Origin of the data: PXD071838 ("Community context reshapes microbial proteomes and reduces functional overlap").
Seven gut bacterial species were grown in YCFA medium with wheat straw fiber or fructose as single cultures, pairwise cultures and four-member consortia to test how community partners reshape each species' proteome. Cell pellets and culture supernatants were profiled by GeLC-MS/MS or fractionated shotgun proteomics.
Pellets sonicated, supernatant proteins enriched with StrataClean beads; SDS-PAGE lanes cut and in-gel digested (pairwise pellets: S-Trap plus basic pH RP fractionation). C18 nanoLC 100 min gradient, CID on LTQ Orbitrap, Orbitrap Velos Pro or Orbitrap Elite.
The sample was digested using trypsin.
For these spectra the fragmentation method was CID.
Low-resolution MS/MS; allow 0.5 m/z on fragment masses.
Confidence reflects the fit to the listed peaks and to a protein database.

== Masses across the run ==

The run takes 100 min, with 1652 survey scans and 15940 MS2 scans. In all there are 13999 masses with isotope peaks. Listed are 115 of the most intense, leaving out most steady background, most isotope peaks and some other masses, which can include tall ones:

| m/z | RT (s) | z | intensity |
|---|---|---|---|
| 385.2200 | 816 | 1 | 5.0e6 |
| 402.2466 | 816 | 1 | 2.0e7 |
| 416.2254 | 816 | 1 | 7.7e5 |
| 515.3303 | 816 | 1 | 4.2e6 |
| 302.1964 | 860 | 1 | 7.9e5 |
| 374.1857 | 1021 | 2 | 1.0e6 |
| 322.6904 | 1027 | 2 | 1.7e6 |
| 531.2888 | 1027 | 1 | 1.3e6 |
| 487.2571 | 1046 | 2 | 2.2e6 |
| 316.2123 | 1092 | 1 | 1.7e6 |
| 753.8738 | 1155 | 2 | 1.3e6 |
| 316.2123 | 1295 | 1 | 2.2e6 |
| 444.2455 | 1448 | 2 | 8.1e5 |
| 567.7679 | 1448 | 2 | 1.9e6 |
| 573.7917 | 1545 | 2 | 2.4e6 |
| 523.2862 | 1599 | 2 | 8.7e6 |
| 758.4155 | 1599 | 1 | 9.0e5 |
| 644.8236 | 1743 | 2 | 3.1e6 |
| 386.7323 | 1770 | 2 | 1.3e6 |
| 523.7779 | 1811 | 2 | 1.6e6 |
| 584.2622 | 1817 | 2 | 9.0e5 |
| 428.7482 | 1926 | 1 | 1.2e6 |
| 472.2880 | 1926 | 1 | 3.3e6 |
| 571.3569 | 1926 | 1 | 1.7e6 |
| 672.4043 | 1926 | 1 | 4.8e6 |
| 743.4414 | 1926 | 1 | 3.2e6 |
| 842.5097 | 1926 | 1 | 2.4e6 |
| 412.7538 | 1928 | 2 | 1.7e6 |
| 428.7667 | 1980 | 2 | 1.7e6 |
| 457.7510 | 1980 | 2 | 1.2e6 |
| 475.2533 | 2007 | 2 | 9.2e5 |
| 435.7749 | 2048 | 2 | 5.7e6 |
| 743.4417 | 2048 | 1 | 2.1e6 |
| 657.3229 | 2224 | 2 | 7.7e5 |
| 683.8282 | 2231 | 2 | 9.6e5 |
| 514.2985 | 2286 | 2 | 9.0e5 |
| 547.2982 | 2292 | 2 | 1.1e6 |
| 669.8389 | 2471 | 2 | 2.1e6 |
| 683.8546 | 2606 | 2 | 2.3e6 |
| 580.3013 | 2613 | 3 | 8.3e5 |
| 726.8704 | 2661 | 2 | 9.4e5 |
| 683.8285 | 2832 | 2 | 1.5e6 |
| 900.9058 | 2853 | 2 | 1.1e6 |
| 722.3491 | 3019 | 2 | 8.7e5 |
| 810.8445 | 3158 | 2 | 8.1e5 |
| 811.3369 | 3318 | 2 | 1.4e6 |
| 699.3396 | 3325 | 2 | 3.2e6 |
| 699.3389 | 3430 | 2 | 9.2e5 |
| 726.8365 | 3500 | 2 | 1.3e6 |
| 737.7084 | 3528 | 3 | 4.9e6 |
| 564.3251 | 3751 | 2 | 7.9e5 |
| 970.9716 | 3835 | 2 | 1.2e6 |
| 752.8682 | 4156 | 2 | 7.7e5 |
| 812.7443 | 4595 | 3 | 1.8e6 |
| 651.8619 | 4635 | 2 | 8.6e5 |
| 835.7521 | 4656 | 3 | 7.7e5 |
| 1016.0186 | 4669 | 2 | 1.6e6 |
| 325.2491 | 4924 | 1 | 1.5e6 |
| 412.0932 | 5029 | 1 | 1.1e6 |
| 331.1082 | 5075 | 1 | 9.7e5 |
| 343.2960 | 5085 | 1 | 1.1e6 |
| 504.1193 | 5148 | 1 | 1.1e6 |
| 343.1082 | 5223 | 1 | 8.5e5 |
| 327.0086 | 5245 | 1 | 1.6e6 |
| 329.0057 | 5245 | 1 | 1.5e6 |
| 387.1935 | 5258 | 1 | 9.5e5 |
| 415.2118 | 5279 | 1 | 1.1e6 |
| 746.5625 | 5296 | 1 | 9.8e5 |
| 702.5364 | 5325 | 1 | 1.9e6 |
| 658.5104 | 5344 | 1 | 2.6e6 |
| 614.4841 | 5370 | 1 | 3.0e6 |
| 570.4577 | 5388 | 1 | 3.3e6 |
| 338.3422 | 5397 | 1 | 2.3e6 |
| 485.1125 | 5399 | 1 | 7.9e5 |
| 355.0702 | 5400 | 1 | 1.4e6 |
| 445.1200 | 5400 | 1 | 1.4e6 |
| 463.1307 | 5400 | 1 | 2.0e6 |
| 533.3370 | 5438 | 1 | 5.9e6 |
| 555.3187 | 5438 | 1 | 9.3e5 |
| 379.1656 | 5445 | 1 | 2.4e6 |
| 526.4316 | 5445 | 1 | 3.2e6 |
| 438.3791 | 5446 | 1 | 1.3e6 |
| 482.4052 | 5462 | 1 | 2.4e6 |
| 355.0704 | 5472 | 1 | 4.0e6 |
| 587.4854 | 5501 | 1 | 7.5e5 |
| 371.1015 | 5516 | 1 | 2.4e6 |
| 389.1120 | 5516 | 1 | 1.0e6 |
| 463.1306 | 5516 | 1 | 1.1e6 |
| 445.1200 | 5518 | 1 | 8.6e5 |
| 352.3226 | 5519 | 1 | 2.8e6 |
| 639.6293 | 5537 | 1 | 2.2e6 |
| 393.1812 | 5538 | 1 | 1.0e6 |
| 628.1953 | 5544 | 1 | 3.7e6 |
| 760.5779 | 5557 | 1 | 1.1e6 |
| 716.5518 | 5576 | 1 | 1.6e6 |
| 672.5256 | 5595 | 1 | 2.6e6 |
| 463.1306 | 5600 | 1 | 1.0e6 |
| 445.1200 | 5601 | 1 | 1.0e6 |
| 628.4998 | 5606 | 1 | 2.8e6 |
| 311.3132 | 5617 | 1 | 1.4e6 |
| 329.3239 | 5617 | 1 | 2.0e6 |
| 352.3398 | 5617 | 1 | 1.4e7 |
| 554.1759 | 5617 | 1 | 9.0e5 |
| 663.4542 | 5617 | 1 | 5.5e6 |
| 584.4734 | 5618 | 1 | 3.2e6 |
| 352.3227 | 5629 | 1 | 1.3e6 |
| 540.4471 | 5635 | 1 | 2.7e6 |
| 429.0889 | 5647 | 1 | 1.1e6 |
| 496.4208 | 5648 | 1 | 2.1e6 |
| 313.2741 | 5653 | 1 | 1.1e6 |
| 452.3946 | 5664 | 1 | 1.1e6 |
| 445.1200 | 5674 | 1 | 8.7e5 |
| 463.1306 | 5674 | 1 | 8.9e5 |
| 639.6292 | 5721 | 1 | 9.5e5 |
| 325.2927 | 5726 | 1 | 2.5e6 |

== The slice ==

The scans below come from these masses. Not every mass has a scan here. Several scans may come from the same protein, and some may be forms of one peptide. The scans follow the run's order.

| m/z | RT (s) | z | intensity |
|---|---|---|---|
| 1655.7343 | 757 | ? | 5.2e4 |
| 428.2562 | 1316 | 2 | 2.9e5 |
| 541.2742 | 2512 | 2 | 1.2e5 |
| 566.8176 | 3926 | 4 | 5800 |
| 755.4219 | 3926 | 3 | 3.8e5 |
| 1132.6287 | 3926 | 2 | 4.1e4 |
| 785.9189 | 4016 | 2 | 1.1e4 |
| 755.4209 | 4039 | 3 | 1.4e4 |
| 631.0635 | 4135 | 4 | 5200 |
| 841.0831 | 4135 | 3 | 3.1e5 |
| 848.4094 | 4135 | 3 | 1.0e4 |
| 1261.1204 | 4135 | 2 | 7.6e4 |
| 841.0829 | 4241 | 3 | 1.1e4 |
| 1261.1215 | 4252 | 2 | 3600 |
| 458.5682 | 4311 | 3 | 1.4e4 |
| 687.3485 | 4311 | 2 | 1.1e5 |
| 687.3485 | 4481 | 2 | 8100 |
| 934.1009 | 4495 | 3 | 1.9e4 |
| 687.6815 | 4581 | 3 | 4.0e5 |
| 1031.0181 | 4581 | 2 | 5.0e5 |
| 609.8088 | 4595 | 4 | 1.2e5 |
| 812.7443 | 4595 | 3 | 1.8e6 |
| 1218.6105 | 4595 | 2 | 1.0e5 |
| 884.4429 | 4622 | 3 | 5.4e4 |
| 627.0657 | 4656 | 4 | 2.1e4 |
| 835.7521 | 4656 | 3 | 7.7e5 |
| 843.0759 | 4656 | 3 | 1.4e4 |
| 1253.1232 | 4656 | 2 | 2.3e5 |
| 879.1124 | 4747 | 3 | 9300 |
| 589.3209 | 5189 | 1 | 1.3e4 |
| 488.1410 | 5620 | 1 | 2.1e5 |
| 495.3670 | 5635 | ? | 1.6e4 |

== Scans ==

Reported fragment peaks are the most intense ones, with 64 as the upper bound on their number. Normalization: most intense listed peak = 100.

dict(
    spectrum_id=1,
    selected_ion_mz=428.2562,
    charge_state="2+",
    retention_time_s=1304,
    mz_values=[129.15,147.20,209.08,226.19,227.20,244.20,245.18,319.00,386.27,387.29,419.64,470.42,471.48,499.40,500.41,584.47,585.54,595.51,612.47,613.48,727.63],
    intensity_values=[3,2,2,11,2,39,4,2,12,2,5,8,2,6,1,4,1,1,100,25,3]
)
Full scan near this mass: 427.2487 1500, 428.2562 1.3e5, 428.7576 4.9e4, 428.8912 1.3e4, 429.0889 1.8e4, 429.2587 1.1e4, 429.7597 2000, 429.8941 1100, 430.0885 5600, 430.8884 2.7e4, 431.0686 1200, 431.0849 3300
Marked peaks: 147.20 y1, 244.20 y2, 470.42 y4, 386.27 b3, 499.40 b4, 612.47 b5, 226.19 y2-H2O, 584.47 a5, 387.29 b3 13C, 471.48 y4 13C, 500.41 b4 13C, 613.48 b5 13C
Putative peptide: RNDLIPK
ID confidence: 0.99

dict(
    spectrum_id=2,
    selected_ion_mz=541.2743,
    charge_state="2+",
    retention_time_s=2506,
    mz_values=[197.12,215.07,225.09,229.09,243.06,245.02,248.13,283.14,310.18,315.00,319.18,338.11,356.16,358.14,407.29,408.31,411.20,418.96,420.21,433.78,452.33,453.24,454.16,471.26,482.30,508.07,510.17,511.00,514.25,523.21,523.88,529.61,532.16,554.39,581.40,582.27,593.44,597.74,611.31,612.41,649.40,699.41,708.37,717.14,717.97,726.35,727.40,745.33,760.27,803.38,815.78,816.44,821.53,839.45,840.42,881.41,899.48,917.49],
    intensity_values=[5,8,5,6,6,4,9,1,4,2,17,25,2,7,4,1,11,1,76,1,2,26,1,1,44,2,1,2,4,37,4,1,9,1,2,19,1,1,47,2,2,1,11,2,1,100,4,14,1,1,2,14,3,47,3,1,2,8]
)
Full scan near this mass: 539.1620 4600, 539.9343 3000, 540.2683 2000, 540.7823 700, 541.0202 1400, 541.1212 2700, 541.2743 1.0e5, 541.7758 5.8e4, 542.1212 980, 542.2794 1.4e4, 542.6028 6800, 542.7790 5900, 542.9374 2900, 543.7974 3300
Marked peaks: 248.13 y2, 319.18 y3, 482.30 y4, 611.31 y5, 726.35 y6, 839.45 y7, 420.21 y7^2, 243.06 b2, 708.37 y6-H2O, 821.53 y7-H2O, 411.20 y7-H2O^2, 225.09 b2-H2O, 338.11 b3-H2O, 453.24 b4-H2O, 582.27 b5-H2O, 745.33 b6-H2O, 816.44 b7-H2O, 917.49 b8-H2O, 215.07 a2, 532.16 p-H2O^2, 454.16 b4-H2O 13C, 612.41 y5 13C, 727.40 y6 13C, 840.42 y7 13C
Putative peptide: EILDEYATK
ID confidence: 0.99

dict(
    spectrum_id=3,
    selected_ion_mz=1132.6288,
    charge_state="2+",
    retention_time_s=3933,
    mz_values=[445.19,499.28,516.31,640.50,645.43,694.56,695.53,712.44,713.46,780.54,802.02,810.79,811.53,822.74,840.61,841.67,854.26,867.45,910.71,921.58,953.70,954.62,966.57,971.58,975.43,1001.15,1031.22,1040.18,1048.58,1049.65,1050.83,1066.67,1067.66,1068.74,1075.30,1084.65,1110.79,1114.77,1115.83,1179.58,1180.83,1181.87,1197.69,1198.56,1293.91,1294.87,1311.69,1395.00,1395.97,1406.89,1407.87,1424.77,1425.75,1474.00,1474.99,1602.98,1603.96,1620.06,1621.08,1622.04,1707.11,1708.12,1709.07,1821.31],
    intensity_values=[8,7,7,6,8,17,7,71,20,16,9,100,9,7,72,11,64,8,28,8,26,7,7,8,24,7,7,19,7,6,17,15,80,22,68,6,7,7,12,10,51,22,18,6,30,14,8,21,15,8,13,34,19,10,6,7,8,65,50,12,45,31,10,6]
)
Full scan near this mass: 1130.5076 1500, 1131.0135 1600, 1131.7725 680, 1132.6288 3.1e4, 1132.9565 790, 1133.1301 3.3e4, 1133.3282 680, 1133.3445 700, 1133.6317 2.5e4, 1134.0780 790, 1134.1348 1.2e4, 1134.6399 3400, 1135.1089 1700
Marked peaks: 516.31 y5, 712.44 y7, 840.61 y8, 953.70 y9, 1067.66 y10, 1180.83 y11, 1293.91 y12, 1395.00 y13, 1620.06 y15, 810.79 y15^2, 1707.11 y16, 854.26 y16^2, 910.71 y17^2, 975.43 y18^2, 1075.30 y20^2, 445.19 b4, 645.43 b6, 971.58 b9, 1084.65 b10, 1197.69 b11, 1311.69 b12, 1424.77 b13, 499.28 y5-NH3, 694.56 y7-H2O, 822.74 y8-H2O, 1602.98 y15-NH3, 1179.58 b11-H2O, 1406.89 b13-H2O, 1407.87 b13-NH3, 1001.15 b19-H2O^2, 713.46 y7 13C, 841.67 y8 13C, 1068.74 y10 13C, 1181.87 y11 13C, 1198.56 b11 13C, 1294.87 y12 13C, 1395.97 y13 13C, 1425.75 b13 13C, 1603.96 y15-NH3 13C, 1621.08 y15 13C, 1708.12 y16 13C
Putative peptide: DAEEISPQTLINIKPVQAAVK
ID confidence: 0.99

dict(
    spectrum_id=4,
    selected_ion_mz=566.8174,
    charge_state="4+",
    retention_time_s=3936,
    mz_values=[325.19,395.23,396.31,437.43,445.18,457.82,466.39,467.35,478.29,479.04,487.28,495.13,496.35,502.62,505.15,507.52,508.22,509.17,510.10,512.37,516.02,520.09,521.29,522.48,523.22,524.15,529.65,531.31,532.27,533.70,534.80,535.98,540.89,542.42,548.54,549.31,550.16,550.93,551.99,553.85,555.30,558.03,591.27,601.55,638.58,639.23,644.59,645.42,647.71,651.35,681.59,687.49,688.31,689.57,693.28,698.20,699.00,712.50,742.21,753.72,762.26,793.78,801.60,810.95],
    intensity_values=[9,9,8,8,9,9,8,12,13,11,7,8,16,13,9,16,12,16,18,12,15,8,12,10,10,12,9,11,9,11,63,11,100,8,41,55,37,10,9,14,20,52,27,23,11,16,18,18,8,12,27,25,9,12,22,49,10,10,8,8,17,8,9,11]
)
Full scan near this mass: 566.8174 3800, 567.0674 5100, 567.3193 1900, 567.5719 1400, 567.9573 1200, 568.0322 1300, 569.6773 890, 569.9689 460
Marked peaks: 516.02 y5, 534.80 y10^2, 698.20 y13^2, 540.89 y15^3, 558.03 b5, 742.21 b7
Putative peptide: DAEEISPQTLINIKPVQAAVK
ID confidence: 0.99

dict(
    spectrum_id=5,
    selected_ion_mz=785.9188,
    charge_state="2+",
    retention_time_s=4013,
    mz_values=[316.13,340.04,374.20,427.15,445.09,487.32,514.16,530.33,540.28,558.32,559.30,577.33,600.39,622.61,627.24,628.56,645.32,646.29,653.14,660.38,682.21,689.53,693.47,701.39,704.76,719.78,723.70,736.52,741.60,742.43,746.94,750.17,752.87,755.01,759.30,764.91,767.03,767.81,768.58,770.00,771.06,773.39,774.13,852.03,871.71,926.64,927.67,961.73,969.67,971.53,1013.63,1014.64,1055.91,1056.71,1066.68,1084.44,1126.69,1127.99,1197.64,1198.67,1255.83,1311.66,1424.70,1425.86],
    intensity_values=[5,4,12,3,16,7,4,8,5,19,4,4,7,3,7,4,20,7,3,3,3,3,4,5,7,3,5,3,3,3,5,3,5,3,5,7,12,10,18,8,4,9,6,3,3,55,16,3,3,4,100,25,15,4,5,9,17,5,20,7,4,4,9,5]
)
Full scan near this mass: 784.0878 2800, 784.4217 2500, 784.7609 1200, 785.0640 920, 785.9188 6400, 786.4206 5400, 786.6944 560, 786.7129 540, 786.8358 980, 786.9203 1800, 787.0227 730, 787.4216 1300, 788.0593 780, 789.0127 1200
Against scan 3, the neutral mass is about 693.42 Da lighter. Recurring here: that scan's b4, b6, b9, b10, b11, b12 and b13. Moved by the same mass: that scan's y10 to 374.20 (y3 here), y11 to 487.32 (y4 here), y12 to 600.39 (y5 here), y13 to 701.39 (y6 here), y15 to 926.64 (y8 here).
Marked peaks: 374.20 y3, 487.32 y4, 600.39 y5, 701.39 y6, 926.64 y8, 1013.63 y9, 1126.69 y10, 1255.83 y11, 628.56 y11^2, 316.13 b3, 445.09 b4, 558.32 b5, 645.32 b6, 742.43 b7, 971.53 b9, 1084.44 b10, 1197.64 b11, 1311.66 b12, 1424.70 b13, 427.15 b4-H2O, 540.28 b5-H2O, 627.24 b6-H2O, 530.33 a5, 559.30 b5 13C, 646.29 b6 13C, 927.67 y8 13C, 1014.64 y9 13C, 1198.67 b11 13C, 1425.86 b13 13C
Putative peptide: DAEEISPQTLINIK
ID confidence: 0.99

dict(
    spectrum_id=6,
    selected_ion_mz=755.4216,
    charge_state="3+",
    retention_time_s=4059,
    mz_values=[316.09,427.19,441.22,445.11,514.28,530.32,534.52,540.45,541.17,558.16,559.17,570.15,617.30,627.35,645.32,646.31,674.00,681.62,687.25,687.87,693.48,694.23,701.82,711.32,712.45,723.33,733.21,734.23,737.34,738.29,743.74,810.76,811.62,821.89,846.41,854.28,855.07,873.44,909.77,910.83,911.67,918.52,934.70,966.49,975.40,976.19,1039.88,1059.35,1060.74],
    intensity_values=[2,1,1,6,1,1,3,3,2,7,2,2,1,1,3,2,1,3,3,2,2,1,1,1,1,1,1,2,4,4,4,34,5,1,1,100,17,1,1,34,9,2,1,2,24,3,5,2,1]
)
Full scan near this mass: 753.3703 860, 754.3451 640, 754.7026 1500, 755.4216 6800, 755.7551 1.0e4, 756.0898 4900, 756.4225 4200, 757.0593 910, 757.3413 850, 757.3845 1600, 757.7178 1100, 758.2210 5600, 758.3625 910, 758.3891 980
The same neutral mass as scan 3, in a different charge state, but 2 min later. The peaks in common include scan 3's b4, b6, y15^2, y16^2, y17^2 and y18^2.
Marked peaks: 534.52 y10^2, 810.76 y15^2, 854.28 y16^2, 910.83 y17^2, 975.40 y18^2, 1039.88 y19^2, 316.09 b3, 445.11 b4, 558.16 b5, 645.32 b6, 559.17 b5 13C, 646.31 b6 13C
Putative peptide: DAEEISPQTLINIKPVQAAVK
ID confidence: 0.90

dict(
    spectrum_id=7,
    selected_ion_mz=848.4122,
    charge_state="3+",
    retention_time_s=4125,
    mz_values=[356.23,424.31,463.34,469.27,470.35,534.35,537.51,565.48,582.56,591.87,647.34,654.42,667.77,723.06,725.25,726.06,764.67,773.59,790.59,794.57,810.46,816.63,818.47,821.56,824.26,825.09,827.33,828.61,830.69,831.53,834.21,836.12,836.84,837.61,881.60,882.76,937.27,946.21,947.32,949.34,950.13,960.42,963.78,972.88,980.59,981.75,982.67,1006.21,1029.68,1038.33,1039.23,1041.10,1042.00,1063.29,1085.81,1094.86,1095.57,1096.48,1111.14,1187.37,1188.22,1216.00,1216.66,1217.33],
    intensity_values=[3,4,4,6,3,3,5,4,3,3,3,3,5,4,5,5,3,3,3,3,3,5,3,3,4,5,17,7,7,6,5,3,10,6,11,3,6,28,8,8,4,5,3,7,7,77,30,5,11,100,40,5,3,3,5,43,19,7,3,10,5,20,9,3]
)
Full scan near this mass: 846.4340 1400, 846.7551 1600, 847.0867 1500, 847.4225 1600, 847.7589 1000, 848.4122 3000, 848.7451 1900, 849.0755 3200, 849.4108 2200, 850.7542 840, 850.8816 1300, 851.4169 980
Marked peaks: 463.34 y5, 534.35 y6, 647.34 y7, 980.59 y10, 591.87 y12^2, 881.60 y17^2, 946.21 y18^2, 981.75 y19^2, 1038.33 y20^2, 1094.86 y21^2, 1187.37 y23^2, 1216.00 y24^2, 356.23 b4, 469.27 b5, 1095.57 b11, 949.34 b18^2, 1096.48 b11 13C
Putative peptide: IGGQILAEDVVDETTGEM[+15.9949]LASAGTK, carrying a sodium ion in place of a proton (+21.982 Da) at an undetermined site
ID confidence: 0.90

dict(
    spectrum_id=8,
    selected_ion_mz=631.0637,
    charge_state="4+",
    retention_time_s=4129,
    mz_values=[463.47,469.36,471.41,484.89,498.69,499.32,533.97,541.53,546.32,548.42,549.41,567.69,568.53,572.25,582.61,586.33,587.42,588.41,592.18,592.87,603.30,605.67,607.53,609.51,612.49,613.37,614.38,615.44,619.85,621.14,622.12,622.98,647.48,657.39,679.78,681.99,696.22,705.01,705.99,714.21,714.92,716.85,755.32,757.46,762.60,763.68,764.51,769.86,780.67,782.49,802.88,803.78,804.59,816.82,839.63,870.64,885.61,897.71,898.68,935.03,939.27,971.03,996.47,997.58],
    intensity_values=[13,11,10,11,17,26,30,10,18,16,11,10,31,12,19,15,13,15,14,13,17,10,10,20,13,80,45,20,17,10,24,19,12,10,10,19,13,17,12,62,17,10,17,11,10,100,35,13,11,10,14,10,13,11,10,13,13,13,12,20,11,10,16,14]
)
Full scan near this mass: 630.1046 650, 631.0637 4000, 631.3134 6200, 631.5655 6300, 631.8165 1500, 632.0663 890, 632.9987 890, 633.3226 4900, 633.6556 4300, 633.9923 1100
Relative to scan 7, the neutral mass is about 21.99 Da lighter. Shared peaks include scan 7's b5. Moved by the same mass, divided by the ion's charge: that scan's y17^2 to 870.64, y18^2 to 935.03.
Marked peaks: 714.21 y14^2, 763.68 y15^2, 870.64 y17^2, 935.03 y18^2, 469.36 b5, 782.49 b8, 996.47 b10
Putative peptide: IGGQILAEDVVDETTGEM[+15.9949]LASAGTK
ID confidence: 0.99

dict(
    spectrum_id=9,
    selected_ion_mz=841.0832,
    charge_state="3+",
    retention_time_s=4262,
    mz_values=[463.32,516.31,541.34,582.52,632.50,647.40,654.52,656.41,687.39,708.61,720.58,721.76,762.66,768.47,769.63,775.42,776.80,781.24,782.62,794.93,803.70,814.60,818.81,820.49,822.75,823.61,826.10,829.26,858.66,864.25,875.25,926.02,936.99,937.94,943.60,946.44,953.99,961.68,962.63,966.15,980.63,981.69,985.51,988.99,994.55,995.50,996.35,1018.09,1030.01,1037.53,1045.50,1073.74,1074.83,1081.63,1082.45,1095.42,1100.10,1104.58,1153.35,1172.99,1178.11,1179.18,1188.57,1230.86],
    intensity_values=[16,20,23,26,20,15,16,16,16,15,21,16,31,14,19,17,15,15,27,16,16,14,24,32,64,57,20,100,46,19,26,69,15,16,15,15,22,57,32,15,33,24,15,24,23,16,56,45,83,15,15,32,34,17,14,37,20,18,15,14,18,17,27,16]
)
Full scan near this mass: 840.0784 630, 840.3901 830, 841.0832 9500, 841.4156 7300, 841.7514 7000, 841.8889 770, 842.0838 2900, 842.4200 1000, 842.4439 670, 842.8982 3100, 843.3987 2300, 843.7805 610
Compared with scan 7, this peptide measures about 21.99 Da lighter. Shared peaks include that scan's y5, y7 and y10.
Marked peaks: 463.32 y5, 647.40 y7, 980.63 y10, 1081.63 y11, 656.41 y13^2, 582.52 b6, 782.62 b8, 994.55 b19^2, 1030.01 b20^2, 1073.74 b21^2, 762.66 b15-H2O^2, 981.69 y10 13C, 1082.45 y11 13C
Putative peptide: IGGQILAEDVVDETTGEM[+15.9949]LASAGTK
ID confidence: 0.90

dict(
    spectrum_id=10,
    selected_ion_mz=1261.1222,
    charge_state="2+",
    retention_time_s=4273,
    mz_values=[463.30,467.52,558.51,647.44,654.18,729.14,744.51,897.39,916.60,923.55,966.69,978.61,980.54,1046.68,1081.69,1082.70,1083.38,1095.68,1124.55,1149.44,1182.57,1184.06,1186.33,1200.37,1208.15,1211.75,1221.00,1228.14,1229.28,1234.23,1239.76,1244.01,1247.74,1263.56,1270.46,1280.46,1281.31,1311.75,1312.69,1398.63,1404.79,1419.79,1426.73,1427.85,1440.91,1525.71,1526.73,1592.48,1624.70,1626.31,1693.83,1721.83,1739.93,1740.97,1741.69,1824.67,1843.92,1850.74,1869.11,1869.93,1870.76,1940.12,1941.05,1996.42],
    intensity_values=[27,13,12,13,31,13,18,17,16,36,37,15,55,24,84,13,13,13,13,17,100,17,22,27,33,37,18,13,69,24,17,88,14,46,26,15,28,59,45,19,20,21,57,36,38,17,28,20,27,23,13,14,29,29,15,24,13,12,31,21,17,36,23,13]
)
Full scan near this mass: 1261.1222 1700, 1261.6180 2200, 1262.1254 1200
Same neutral mass as scan 9, in a different charge state and at about the same time. The peaks in common include scan 9's y5, y7, y10 and y11.
Marked peaks: 463.30 y5, 647.44 y7, 923.55 y9, 980.54 y10, 1081.69 y11, 1182.57 y12, 1311.75 y13, 1426.73 y14, 1525.71 y15, 1624.70 y16, 1739.93 y17, 1869.11 y18, 1940.12 y19, 897.39 b9, 1095.68 b11, 1440.91 b14, 1721.83 y17-H2O, 978.61 b10-H2O, 1082.70 y11 13C, 1312.69 y13 13C, 1427.85 y14 13C, 1740.97 y17 13C, 1869.93 y18 13C, 1941.05 y19 13C
Putative peptide: IGGQILAEDVVDETTGEM[+15.9949]LASAGTK
ID confidence: 0.99

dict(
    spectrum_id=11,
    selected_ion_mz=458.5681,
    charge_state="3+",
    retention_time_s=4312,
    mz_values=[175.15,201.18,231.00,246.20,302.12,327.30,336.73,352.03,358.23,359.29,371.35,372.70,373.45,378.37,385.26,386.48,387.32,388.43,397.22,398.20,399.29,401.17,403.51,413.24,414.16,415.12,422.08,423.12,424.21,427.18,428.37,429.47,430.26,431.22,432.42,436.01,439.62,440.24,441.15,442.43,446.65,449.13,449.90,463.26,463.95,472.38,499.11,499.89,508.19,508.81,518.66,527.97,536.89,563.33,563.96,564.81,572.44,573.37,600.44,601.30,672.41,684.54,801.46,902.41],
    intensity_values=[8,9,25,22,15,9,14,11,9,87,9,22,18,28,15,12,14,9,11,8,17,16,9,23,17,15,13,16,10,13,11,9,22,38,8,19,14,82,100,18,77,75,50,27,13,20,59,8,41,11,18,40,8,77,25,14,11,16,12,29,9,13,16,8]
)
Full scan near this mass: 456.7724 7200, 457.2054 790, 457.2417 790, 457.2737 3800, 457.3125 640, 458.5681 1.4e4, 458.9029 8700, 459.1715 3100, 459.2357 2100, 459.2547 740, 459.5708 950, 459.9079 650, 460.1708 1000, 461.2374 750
Marked peaks: 175.15 y1, 246.20 y2, 359.29 y3, 472.38 y4, 573.37 y5, 352.03 y6^2, 387.32 y7^2, 536.89 y10^2, 572.44 y11^2, 302.12 b3, 431.22 b4, 601.30 b6, 672.41 b7, 336.73 b7^2, 801.46 b8, 401.17 b8^2, 902.41 b9, 508.19 b10^2, 600.44 b12^2, 527.97 y10-H2O^2
Putative peptide: DDAEGLAETILAR
ID confidence: 0.99

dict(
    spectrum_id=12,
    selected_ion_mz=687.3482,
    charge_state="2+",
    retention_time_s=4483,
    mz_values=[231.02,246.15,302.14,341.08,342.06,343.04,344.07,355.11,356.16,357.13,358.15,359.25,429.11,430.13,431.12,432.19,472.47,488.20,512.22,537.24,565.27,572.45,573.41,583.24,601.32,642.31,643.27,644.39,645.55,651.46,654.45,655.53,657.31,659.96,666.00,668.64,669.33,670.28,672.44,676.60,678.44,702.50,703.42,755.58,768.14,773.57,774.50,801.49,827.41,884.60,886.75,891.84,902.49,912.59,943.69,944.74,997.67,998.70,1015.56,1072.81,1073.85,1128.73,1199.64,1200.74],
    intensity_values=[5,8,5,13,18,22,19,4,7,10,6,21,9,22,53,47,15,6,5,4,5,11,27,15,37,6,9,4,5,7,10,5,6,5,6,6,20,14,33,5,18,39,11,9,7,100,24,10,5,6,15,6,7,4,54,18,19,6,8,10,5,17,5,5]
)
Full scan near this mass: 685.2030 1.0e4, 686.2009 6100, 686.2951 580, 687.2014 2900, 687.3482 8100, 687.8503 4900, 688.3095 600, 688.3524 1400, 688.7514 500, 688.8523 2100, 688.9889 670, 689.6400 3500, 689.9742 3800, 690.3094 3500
The same neutral mass as scan 11, in a different charge state, but 3 min later. The peaks in common include that scan's b7, b8, b9, y2, y3, y4, y5 and y11^2.
Marked peaks: 246.15 y2, 359.25 y3, 472.47 y4, 573.41 y5, 702.50 y6, 773.57 y7, 886.75 y8, 943.69 y9, 1072.81 y10, 572.45 y11^2, 231.02 b2, 302.14 b3, 431.12 b4, 488.20 b5, 601.32 b6, 672.44 b7, 801.49 b8, 902.49 b9, 1015.56 b10, 1128.73 b11, 1199.64 b12, 343.04 y6-H2O^2, 755.58 y7-H2O, 583.24 b6-H2O, 654.45 b7-H2O, 884.60 b9-H2O, 997.67 b10-H2O, 678.44 p-H2O^2, 655.53 b7-H2O 13C, 703.42 y6 13C, 774.50 y7 13C, 944.74 y9 13C, 998.70 b10-H2O 13C, 1073.85 y10 13C
Putative peptide: DDAEGLAETILAR
ID confidence: 0.99

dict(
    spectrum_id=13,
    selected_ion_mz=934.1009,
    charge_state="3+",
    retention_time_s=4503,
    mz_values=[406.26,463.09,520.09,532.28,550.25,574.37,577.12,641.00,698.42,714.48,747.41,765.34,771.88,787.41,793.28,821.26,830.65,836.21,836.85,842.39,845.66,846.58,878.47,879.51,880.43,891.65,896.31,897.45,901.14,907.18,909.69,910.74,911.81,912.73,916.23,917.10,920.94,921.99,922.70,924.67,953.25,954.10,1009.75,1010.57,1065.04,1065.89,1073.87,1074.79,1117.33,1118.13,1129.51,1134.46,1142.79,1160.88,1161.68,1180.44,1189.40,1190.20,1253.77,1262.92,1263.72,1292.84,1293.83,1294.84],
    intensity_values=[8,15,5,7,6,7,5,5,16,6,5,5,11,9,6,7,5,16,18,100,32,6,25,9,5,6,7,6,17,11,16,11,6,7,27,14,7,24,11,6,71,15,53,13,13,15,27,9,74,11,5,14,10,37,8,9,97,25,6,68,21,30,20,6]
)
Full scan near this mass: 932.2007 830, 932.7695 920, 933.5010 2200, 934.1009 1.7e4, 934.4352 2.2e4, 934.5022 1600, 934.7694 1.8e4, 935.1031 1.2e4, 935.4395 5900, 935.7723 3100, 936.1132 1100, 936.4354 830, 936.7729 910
Marked peaks: 714.48 y6, 924.67 y8, 641.00 y11^2, 698.42 y12^2, 771.88 y13^2, 845.66 y14^2, 909.69 y15^2, 953.25 y16^2, 1009.75 y17^2, 1073.87 y18^2, 1117.33 y19^2, 1160.88 y20^2, 1189.40 y21^2, 793.28 y21^3, 1262.92 y22^2, 842.39 y22^3, 896.31 b8, 1253.77 y22-H2O^2, 406.26 b3-H2O, 550.25 b5-H2O, 765.34 b7-H2O, 878.47 b8-H2O, 463.09 y8^2 or b4-H2O, 879.51 b8-H2O 13C
Putative peptide: EFFGSSQLSQFM[+15.9949]DQNNPLSELTHK
ID confidence: 0.99

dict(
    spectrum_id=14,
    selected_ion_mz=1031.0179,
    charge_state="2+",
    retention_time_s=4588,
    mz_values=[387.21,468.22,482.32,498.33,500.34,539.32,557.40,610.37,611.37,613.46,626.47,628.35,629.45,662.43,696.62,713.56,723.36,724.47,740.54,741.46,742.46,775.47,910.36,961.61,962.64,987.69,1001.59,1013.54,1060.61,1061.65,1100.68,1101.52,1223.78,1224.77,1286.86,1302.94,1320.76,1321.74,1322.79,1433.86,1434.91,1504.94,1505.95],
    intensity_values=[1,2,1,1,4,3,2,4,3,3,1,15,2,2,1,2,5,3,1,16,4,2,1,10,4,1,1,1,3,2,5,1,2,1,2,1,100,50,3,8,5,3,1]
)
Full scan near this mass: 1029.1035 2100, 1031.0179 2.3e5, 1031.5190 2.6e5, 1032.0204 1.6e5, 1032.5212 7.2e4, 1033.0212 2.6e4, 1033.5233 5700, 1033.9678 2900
Marked peaks: 662.43 y5, 775.47 y6, 961.61 y7, 1060.61 y8, 1320.76 y10, 1433.86 y11, 1504.94 y12, 557.40 b5, 628.35 b6, 741.46 b7, 1001.59 b9, 1100.68 b10, 468.22 b4-H2O, 539.32 b5-H2O, 610.37 b6-H2O, 723.36 b7-H2O, 629.45 b6 13C, 742.46 b7 13C, 962.64 y7 13C, 1061.65 y8 13C, 1101.52 b10 13C, 1321.74 y10 13C, 1434.91 y11 13C, 1505.95 y12 13C
Putative peptide: EIQDAAIPYVWIQTEER
ID confidence: 0.99

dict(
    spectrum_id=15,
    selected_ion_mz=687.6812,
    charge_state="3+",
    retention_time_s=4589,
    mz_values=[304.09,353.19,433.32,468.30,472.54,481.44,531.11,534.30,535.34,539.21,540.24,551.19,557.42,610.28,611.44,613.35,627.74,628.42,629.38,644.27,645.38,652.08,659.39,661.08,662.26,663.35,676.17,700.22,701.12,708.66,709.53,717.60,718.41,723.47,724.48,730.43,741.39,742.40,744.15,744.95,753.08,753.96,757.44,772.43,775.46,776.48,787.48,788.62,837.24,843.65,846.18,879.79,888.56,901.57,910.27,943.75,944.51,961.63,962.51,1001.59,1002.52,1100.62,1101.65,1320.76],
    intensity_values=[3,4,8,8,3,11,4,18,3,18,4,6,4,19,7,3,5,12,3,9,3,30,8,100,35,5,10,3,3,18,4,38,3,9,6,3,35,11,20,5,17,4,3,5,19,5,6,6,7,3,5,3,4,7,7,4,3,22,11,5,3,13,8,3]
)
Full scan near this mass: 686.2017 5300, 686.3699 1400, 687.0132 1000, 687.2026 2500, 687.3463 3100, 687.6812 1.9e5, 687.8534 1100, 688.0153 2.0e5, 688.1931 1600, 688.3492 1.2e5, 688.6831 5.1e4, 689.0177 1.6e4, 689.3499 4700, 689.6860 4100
The same neutral mass as scan 14, at another charge and at about the same time. Shared peaks include that scan's b5, b6, b7, b9, b10, y6, y7 and y10.
Marked peaks: 433.32 y3, 534.30 y4, 775.46 y6, 961.63 y7, 481.44 y7^2, 1320.76 y10, 661.08 y10^2, 717.60 y11^2, 753.08 y12^2, 788.62 y13^2, 846.18 y14^2, 557.42 b5, 628.42 b6, 741.39 b7, 1001.59 b9, 1100.62 b10, 757.44 y6-H2O, 652.08 y10-H2O^2, 708.66 y11-H2O^2, 744.15 y12-H2O^2, 353.19 b3-H2O, 468.30 b4-H2O, 539.21 b5-H2O, 610.28 b6-H2O, 723.47 b7-H2O, 644.27 y5-H2O or b11^2, 535.34 y4 13C, 611.44 b6-H2O 13C, 629.38 b6 13C, 742.40 b7 13C, 776.48 y6 13C, 962.51 y7 13C, 1002.52 b9 13C, 1101.65 b10 13C
Putative peptide: EIQDAAIPYVWIQTEER
ID confidence: 0.99

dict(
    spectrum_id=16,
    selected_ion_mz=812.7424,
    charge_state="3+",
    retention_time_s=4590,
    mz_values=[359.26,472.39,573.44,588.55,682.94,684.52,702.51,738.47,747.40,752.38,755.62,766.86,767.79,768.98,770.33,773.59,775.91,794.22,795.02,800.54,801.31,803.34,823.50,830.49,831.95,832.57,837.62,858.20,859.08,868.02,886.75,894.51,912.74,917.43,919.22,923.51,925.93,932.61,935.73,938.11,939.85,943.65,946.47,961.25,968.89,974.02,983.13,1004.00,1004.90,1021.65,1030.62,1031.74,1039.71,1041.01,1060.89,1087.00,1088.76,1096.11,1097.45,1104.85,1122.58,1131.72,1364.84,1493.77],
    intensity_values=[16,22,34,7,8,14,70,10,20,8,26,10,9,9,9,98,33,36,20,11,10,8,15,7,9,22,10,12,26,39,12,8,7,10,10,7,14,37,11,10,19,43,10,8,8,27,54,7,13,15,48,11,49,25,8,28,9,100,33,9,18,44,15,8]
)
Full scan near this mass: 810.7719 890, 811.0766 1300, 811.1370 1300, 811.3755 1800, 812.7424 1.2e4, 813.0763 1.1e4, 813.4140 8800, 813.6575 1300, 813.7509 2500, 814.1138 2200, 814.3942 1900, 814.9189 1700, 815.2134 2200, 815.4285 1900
Against scan 11, the neutral mass is about 1062.52 Da heavier. Recurring here: scan 11's y3, y4 and y5. Moved by the same mass, divided by the ion's charge: scan 11's b3 to 1364.84 (b12 here), b4 to 1493.77 (b13 here), b7^2 to 868.02 (b16^2 here), b8^2 to 932.61 (b17^2 here), b10^2 to 1039.71 (b19^2 here).
Marked peaks: 359.26 y3, 472.39 y4, 573.44 y5, 702.51 y6, 773.59 y7, 886.75 y8, 943.65 y9, 837.62 y16^2, 919.22 y17^2, 1041.01 y19^2, 1097.45 y20^2, 1364.84 b12, 682.94 b12^2, 1493.77 b13, 747.40 b13^2, 775.91 b14^2, 832.57 b15^2, 868.02 b16^2, 932.61 b17^2, 983.13 b18^2, 1039.71 b19^2, 1096.11 b20^2, 1131.72 b21^2, 684.52 y6-H2O, 755.62 y7-H2O, 1088.76 y20-H2O^2, 917.43 b8-H2O, 738.47 b13-H2O^2, 823.50 b15-H2O^2, 859.08 b16-H2O^2, 923.51 b17-H2O^2, 974.02 b18-H2O^2, 1030.62 b19-H2O^2
Putative peptide: EILDEYATKDDAEGLAETILAR
ID confidence: 0.99

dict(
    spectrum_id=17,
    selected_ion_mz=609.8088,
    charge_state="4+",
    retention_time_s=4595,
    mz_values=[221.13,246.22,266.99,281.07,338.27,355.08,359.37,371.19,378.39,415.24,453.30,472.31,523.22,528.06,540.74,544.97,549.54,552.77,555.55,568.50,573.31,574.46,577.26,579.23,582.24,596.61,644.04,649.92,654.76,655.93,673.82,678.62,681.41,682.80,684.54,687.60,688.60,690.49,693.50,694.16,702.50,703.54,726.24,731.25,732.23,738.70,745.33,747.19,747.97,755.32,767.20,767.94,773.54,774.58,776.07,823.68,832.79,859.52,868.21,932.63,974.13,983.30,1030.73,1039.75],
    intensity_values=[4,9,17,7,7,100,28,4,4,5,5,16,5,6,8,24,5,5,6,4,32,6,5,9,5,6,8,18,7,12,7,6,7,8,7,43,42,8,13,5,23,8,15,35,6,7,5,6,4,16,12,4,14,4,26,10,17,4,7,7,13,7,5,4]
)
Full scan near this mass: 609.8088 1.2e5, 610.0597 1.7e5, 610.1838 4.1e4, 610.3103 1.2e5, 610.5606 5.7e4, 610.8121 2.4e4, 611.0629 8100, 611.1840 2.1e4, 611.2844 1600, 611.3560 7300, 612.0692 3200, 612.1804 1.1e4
Same neutral mass as scan 16, at another charge and at about the same time. The peaks in common include that scan's b16^2, b17^2, b19^2, y3, y4, y5, y6 and y7.
Marked peaks: 246.22 y2, 359.37 y3, 472.31 y4, 573.31 y5, 702.50 y6, 773.54 y7, 687.60 y13^2, 682.80 b12^2, 776.07 b14^2, 832.79 b15^2, 868.21 b16^2, 932.63 b17^2, 1039.75 b19^2, 684.54 y6-H2O, 338.27 b3-H2O, 453.30 b4-H2O, 823.68 b15-H2O^2, 974.13 b18-H2O^2, 574.46 y5 13C, 703.54 y6 13C, 774.58 y7 13C
Putative peptide: EILDEYATKDDAEGLAETILAR
ID confidence: 0.99

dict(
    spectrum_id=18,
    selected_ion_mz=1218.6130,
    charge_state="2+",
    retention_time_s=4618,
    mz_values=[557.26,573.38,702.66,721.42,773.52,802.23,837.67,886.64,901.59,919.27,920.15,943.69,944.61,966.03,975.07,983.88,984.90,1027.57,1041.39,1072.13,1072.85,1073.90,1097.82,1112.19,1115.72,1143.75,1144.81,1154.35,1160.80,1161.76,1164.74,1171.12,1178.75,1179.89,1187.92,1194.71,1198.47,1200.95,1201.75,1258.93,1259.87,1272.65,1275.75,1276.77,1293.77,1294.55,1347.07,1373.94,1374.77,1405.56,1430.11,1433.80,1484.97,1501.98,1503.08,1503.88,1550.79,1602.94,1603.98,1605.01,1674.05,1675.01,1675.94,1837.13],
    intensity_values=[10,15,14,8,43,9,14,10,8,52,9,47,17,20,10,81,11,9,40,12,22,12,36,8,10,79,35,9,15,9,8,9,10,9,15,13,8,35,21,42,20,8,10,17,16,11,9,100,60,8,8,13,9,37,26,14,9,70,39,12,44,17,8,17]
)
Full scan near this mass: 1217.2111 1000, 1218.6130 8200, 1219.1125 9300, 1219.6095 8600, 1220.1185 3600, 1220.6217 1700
The same neutral mass as scan 17, at another charge and at about the same time. Shared peaks include that scan's y5, y6 and y7.
Marked peaks: 573.38 y5, 702.66 y6, 773.52 y7, 886.64 y8, 943.69 y9, 1072.85 y10, 1143.75 y11, 1258.93 y12, 1373.94 y13, 1501.98 y14, 1602.94 y15, 802.23 y15^2, 1674.05 y16, 837.67 y16^2, 1837.13 y17, 919.27 y17^2, 983.88 y18^2, 1041.39 y19^2, 1097.82 y20^2, 1154.35 y21^2, 1178.75 b10, 1293.77 b11, 1550.79 b14, 1484.97 y14-NH3, 1160.80 b10-H2O, 1275.75 b11-H2O, 1276.77 b11-NH3, 944.61 y9 13C, 1073.90 y10 13C, 1144.81 y11 13C, 1259.87 y12 13C, 1374.77 y13 13C, 1503.08 y14 13C, 1603.98 y15 13C, 1675.01 y16 13C
Putative peptide: EILDEYATKDDAEGLAETILAR
ID confidence: 0.99

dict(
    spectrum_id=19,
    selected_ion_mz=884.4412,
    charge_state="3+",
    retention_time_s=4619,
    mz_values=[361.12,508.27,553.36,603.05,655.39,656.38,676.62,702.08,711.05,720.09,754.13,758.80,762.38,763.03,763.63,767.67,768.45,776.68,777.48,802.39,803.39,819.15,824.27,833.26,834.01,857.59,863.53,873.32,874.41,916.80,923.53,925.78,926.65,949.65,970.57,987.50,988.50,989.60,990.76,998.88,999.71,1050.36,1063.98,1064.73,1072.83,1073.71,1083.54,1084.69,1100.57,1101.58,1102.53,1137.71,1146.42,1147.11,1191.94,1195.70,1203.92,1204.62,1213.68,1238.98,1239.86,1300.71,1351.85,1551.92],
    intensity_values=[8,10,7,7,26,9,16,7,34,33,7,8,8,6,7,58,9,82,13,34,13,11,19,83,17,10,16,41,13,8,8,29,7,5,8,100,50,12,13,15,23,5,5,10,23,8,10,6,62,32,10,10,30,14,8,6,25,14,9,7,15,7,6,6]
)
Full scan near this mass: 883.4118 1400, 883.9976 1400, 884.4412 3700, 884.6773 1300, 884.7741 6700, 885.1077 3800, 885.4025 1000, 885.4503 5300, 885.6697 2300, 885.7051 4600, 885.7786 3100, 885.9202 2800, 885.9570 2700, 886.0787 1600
Marked peaks: 361.12 y3, 508.27 y4, 655.39 y5, 802.39 y6, 873.32 y7, 987.50 y8, 1100.57 y9, 1213.68 y10, 1300.71 y11, 1050.36 y19^2, 1191.94 y22^2, 553.36 b5, 763.63 b7, 949.65 b9, 1064.73 b10, 1351.85 b13, 676.62 b13^2, 720.09 b14^2, 1551.92 b15, 776.68 b15^2, 833.26 b16^2, 925.78 b18^2, 998.88 b19^2, 1072.83 b20^2, 1146.42 b21^2, 1203.92 b22^2, 1083.54 y9-NH3, 1195.70 y10-H2O, 1204.62 b12-H2O, 603.05 b12-H2O^2, 711.05 b14-H2O^2, 767.67 b15-H2O^2, 824.27 b16-H2O^2, 656.38 y5 13C, 803.39 y6 13C, 874.41 y7 13C, 988.50 y8 13C, 1084.69 y9-NH3 13C, 1101.58 y9 13C
Putative peptide: IRPGEPLSVDSAESLINAM[+15.9949]FFDAR
ID confidence: 0.85
Alternatives: IRPGEPLSVDSAESLINSMFFDAR, probability 0.15
Different peptides fit this precursor.

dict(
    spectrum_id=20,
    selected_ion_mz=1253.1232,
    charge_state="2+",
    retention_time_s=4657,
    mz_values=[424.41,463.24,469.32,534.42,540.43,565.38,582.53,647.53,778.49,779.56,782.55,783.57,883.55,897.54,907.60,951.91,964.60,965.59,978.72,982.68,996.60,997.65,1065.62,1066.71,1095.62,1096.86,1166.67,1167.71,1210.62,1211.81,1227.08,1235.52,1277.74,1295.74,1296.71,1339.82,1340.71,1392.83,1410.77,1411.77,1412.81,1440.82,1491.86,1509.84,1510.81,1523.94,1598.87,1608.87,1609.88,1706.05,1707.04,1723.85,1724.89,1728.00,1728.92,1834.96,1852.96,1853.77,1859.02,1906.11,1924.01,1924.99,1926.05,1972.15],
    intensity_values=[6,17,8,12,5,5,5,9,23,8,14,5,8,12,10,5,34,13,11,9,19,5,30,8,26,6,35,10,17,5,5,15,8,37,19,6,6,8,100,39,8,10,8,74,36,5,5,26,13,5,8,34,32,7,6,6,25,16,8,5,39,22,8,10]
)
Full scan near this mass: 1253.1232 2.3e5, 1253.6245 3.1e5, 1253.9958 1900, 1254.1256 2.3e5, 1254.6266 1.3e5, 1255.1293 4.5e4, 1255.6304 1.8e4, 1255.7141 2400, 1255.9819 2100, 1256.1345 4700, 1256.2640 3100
Compared with scan 8, this peptide measures about 15.99 Da lighter. The peaks in common include that scan's b5, b8 and b10.
Marked peaks: 463.24 y5, 534.42 y6, 647.53 y7, 778.49 y8, 907.60 y9, 964.60 y10, 1065.62 y11, 1166.67 y12, 1295.74 y13, 1410.77 y14, 1509.84 y15, 1608.87 y16, 1723.85 y17, 1852.96 y18, 1924.01 y19, 469.32 b5, 582.53 b6, 782.55 b8, 897.54 b9, 996.60 b10, 1095.62 b11, 1210.62 b12, 1339.82 b13, 1440.82 b14, 1598.87 b16, 1728.00 b17, 1859.02 b18, 1972.15 b19, 1277.74 y13-H2O, 1392.83 y14-H2O, 1491.86 y15-H2O, 1834.96 y18-H2O, 1906.11 y19-H2O, 565.38 b6-NH3, 978.72 b10-H2O, 1523.94 b15-H2O, 779.56 y8 13C, 783.57 b8 13C, 965.59 y10 13C, 997.65 b10 13C, 1066.71 y11 13C, 1167.71 y12 13C, 1211.81 b12 13C, 1296.71 y13 13C, 1340.71 b13 13C, 1411.77 y14 13C, 1510.81 y15 13C, 1609.88 y16 13C, 1724.89 y17 13C, 1728.92 b17 13C, 1853.77 y18 13C, 1924.99 y19 13C
Putative peptide: IGGQILAEDVVDETTGEMLASAGTK
ID confidence: 0.99

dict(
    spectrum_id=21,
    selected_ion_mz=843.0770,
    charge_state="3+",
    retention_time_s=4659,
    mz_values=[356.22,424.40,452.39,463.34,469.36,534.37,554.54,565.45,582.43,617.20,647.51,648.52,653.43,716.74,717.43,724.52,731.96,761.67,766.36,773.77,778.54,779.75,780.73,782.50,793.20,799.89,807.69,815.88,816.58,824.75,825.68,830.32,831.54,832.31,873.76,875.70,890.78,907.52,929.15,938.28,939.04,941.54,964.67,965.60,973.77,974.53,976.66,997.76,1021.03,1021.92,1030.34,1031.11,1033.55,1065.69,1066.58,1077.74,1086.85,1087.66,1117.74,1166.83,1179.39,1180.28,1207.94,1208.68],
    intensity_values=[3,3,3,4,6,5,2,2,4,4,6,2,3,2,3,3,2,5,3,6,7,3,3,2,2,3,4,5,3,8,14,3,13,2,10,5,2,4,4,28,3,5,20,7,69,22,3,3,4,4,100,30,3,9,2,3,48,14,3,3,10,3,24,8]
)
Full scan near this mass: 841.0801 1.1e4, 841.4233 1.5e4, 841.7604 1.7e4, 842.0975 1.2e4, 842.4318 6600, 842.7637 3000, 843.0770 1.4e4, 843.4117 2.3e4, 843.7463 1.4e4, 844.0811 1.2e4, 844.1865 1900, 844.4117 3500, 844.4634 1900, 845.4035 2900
Relative to scan 7, the neutral mass is about 16.01 Da lighter. Recurring here: scan 7's b4, b5, y5, y6 and y7. Moved by the same mass, divided by the ion's charge: scan 7's y10 to 964.67, y17^2 to 873.76, y18^2 to 938.28, y19^2 to 973.77, y20^2 to 1030.34.
Marked peaks: 463.34 y5, 534.37 y6, 647.51 y7, 778.54 y8, 907.52 y9, 964.67 y10, 1065.69 y11, 1166.83 y12, 873.76 y17^2, 938.28 y18^2, 973.77 y19^2, 1030.34 y20^2, 1086.85 y21^2, 1179.39 y23^2, 1207.94 y24^2, 356.22 b4, 469.36 b5, 582.43 b6, 653.43 b7, 731.96 b14^2, 452.39 b5-NH3, 565.45 b6-NH3, 965.60 y10 13C, 1066.58 y11 13C
Putative peptide: IGGQILAEDVVDETTGEMLASAGTK and a sodium ion in place of a proton (+21.982 Da), position not fixed by the fragments
ID confidence: 0.90

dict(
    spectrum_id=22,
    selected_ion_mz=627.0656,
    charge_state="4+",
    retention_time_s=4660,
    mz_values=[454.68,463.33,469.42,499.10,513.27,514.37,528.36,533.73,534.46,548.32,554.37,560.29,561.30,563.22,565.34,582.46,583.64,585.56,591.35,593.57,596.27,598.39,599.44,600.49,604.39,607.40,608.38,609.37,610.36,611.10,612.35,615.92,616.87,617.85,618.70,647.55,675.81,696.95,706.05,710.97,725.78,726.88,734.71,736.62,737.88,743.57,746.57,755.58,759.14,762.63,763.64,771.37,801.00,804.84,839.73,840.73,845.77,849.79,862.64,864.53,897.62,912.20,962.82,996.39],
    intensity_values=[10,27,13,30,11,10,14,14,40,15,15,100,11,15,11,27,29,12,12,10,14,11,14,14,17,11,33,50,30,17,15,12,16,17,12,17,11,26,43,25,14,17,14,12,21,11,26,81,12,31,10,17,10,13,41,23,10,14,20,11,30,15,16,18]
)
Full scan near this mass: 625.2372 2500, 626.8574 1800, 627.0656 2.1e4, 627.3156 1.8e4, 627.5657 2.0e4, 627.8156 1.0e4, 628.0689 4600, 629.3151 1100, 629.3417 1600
Same neutral mass as scan 20, at another charge and at about the same time. Recurring here: that scan's b5, b6, b9, y5, y6 and y7.
Marked peaks: 463.33 y5, 534.46 y6, 647.55 y7, 706.05 y14^2, 755.58 y15^2, 862.64 y17^2, 962.82 y19^2, 469.42 b5, 582.46 b6, 897.62 b9, 864.53 b17^2, 762.63 b15-H2O^2
Putative peptide: IGGQILAEDVVDETTGEMLASAGTK
ID confidence: 0.99

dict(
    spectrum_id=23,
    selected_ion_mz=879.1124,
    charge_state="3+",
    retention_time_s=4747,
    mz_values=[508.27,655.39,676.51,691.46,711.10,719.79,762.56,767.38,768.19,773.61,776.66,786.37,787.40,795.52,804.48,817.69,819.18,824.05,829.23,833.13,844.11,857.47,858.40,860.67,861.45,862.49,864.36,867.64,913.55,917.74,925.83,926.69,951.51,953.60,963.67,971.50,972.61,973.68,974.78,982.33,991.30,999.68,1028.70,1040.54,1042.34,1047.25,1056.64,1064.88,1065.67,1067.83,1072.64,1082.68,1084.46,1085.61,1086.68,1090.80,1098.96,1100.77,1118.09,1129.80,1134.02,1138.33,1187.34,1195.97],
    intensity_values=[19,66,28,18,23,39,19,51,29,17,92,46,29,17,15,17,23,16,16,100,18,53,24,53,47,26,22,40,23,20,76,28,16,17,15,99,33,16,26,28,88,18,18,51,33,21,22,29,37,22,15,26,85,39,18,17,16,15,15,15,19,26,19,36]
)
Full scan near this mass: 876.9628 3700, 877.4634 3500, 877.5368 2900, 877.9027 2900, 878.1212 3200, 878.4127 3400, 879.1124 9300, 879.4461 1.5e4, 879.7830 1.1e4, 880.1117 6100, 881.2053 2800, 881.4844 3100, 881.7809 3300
Against scan 19, this peptide measures about 15.99 Da lighter. The peaks in common include scan 19's b13^2, b14^2, b15^2, b16^2, b18^2, y4 and y5. Shifted by that mass, divided by the ion's charge: that scan's b19^2 to 991.30, b20^2 to 1064.88, b21^2 to 1138.33, b22^2 to 1195.97, y6 to 786.37.
Marked peaks: 508.27 y4, 655.39 y5, 786.37 y6, 857.47 y7, 971.50 y8, 1084.46 y9, 844.11 y15^2, 1042.34 y19^2, 676.51 b13^2, 719.79 b14^2, 776.66 b15^2, 833.13 b16^2, 925.83 b18^2, 991.30 b19^2, 1064.88 b20^2, 1138.33 b21^2, 1195.97 b22^2, 711.10 b14-H2O^2, 824.05 b16-H2O^2, 787.40 y6 13C, 858.40 y7 13C, 972.61 y8 13C, 1085.61 y9 13C
Putative peptide: IRPGEPLSVDSAESLINAMFFDAR
ID confidence: 0.99

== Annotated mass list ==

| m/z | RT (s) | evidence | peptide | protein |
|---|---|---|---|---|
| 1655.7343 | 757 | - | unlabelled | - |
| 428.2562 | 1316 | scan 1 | RNDLIPK | rpoB |
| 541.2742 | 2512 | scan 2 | EILDEYATK | rpoB |
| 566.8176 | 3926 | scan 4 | DAEEISPQTLINIKPVQAAVK | rpoB |
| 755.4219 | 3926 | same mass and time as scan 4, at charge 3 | DAEEISPQTLINIKPVQAAVK | rpoB |
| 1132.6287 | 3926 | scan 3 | DAEEISPQTLINIKPVQAAVK | rpoB |
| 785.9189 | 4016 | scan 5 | DAEEISPQTLINIK | rpoB |
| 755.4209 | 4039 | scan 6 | DAEEISPQTLINIKPVQAAVK | rpoB |
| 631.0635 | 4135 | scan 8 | IGGQILAEDVVDETTGEM[+15.9949]LASAGTK | rpoB |
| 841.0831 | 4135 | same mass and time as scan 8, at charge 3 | IGGQILAEDVVDETTGEM[+15.9949]LASAGTK | rpoB |
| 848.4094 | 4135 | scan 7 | IGGQILAEDVVDETTGEM[+15.9949]LASAGTK and a sodium ion in place of a proton (+21.982 Da), position not fixed by the fragments | rpoB |
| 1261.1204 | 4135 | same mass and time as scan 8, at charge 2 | IGGQILAEDVVDETTGEM[+15.9949]LASAGTK | rpoB |
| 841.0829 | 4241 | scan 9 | IGGQILAEDVVDETTGEM[+15.9949]LASAGTK | rpoB |
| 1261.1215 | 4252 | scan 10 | IGGQILAEDVVDETTGEM[+15.9949]LASAGTK | rpoB |
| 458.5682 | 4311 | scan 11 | DDAEGLAETILAR | rpoB |
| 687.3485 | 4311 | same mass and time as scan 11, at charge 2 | DDAEGLAETILAR | rpoB |
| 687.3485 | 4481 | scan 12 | DDAEGLAETILAR | rpoB |
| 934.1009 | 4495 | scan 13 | EFFGSSQLSQFM[+15.9949]DQNNPLSELTHK | rpoB |
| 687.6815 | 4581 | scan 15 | EIQDAAIPYVWIQTEER | rpoB |
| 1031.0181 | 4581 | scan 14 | EIQDAAIPYVWIQTEER | rpoB |
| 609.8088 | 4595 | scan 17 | EILDEYATKDDAEGLAETILAR | rpoB |
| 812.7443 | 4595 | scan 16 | EILDEYATKDDAEGLAETILAR | rpoB |
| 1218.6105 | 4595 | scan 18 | EILDEYATKDDAEGLAETILAR | rpoB |
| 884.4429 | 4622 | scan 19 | IRPGEPLSVDSAESLINAM[+15.9949]FFDAR | rpoB |
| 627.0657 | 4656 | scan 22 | IGGQILAEDVVDETTGEMLASAGTK | rpoB |
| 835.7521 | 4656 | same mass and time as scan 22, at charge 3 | IGGQILAEDVVDETTGEMLASAGTK | rpoB |
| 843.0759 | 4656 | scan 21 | IGGQILAEDVVDETTGEMLASAGTK + a sodium ion in place of a proton (+21.982 Da) (site open) | rpoB |
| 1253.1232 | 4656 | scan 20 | IGGQILAEDVVDETTGEMLASAGTK | rpoB |
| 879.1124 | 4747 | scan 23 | IRPGEPLSVDSAESLINAMFFDAR | rpoB |
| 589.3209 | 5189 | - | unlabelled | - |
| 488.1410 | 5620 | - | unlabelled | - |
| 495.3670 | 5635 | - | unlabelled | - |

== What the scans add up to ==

- Scans 1, 2, 3, 4, 5, 6, 7, 8, 9, 10, 11, 12, 13, 14, 15, 16, 17, 18, 19, 20, 21, 22 and 23: 10 peptides of DNA-directed RNA polymerase subunit beta (rpoB, A0A1M5ZRY5, Butyrivibrio fibrisolvens). These scans cover residues 244-267, 289-313, 321-337, 373-401 and 466-510 of its 1289 residues.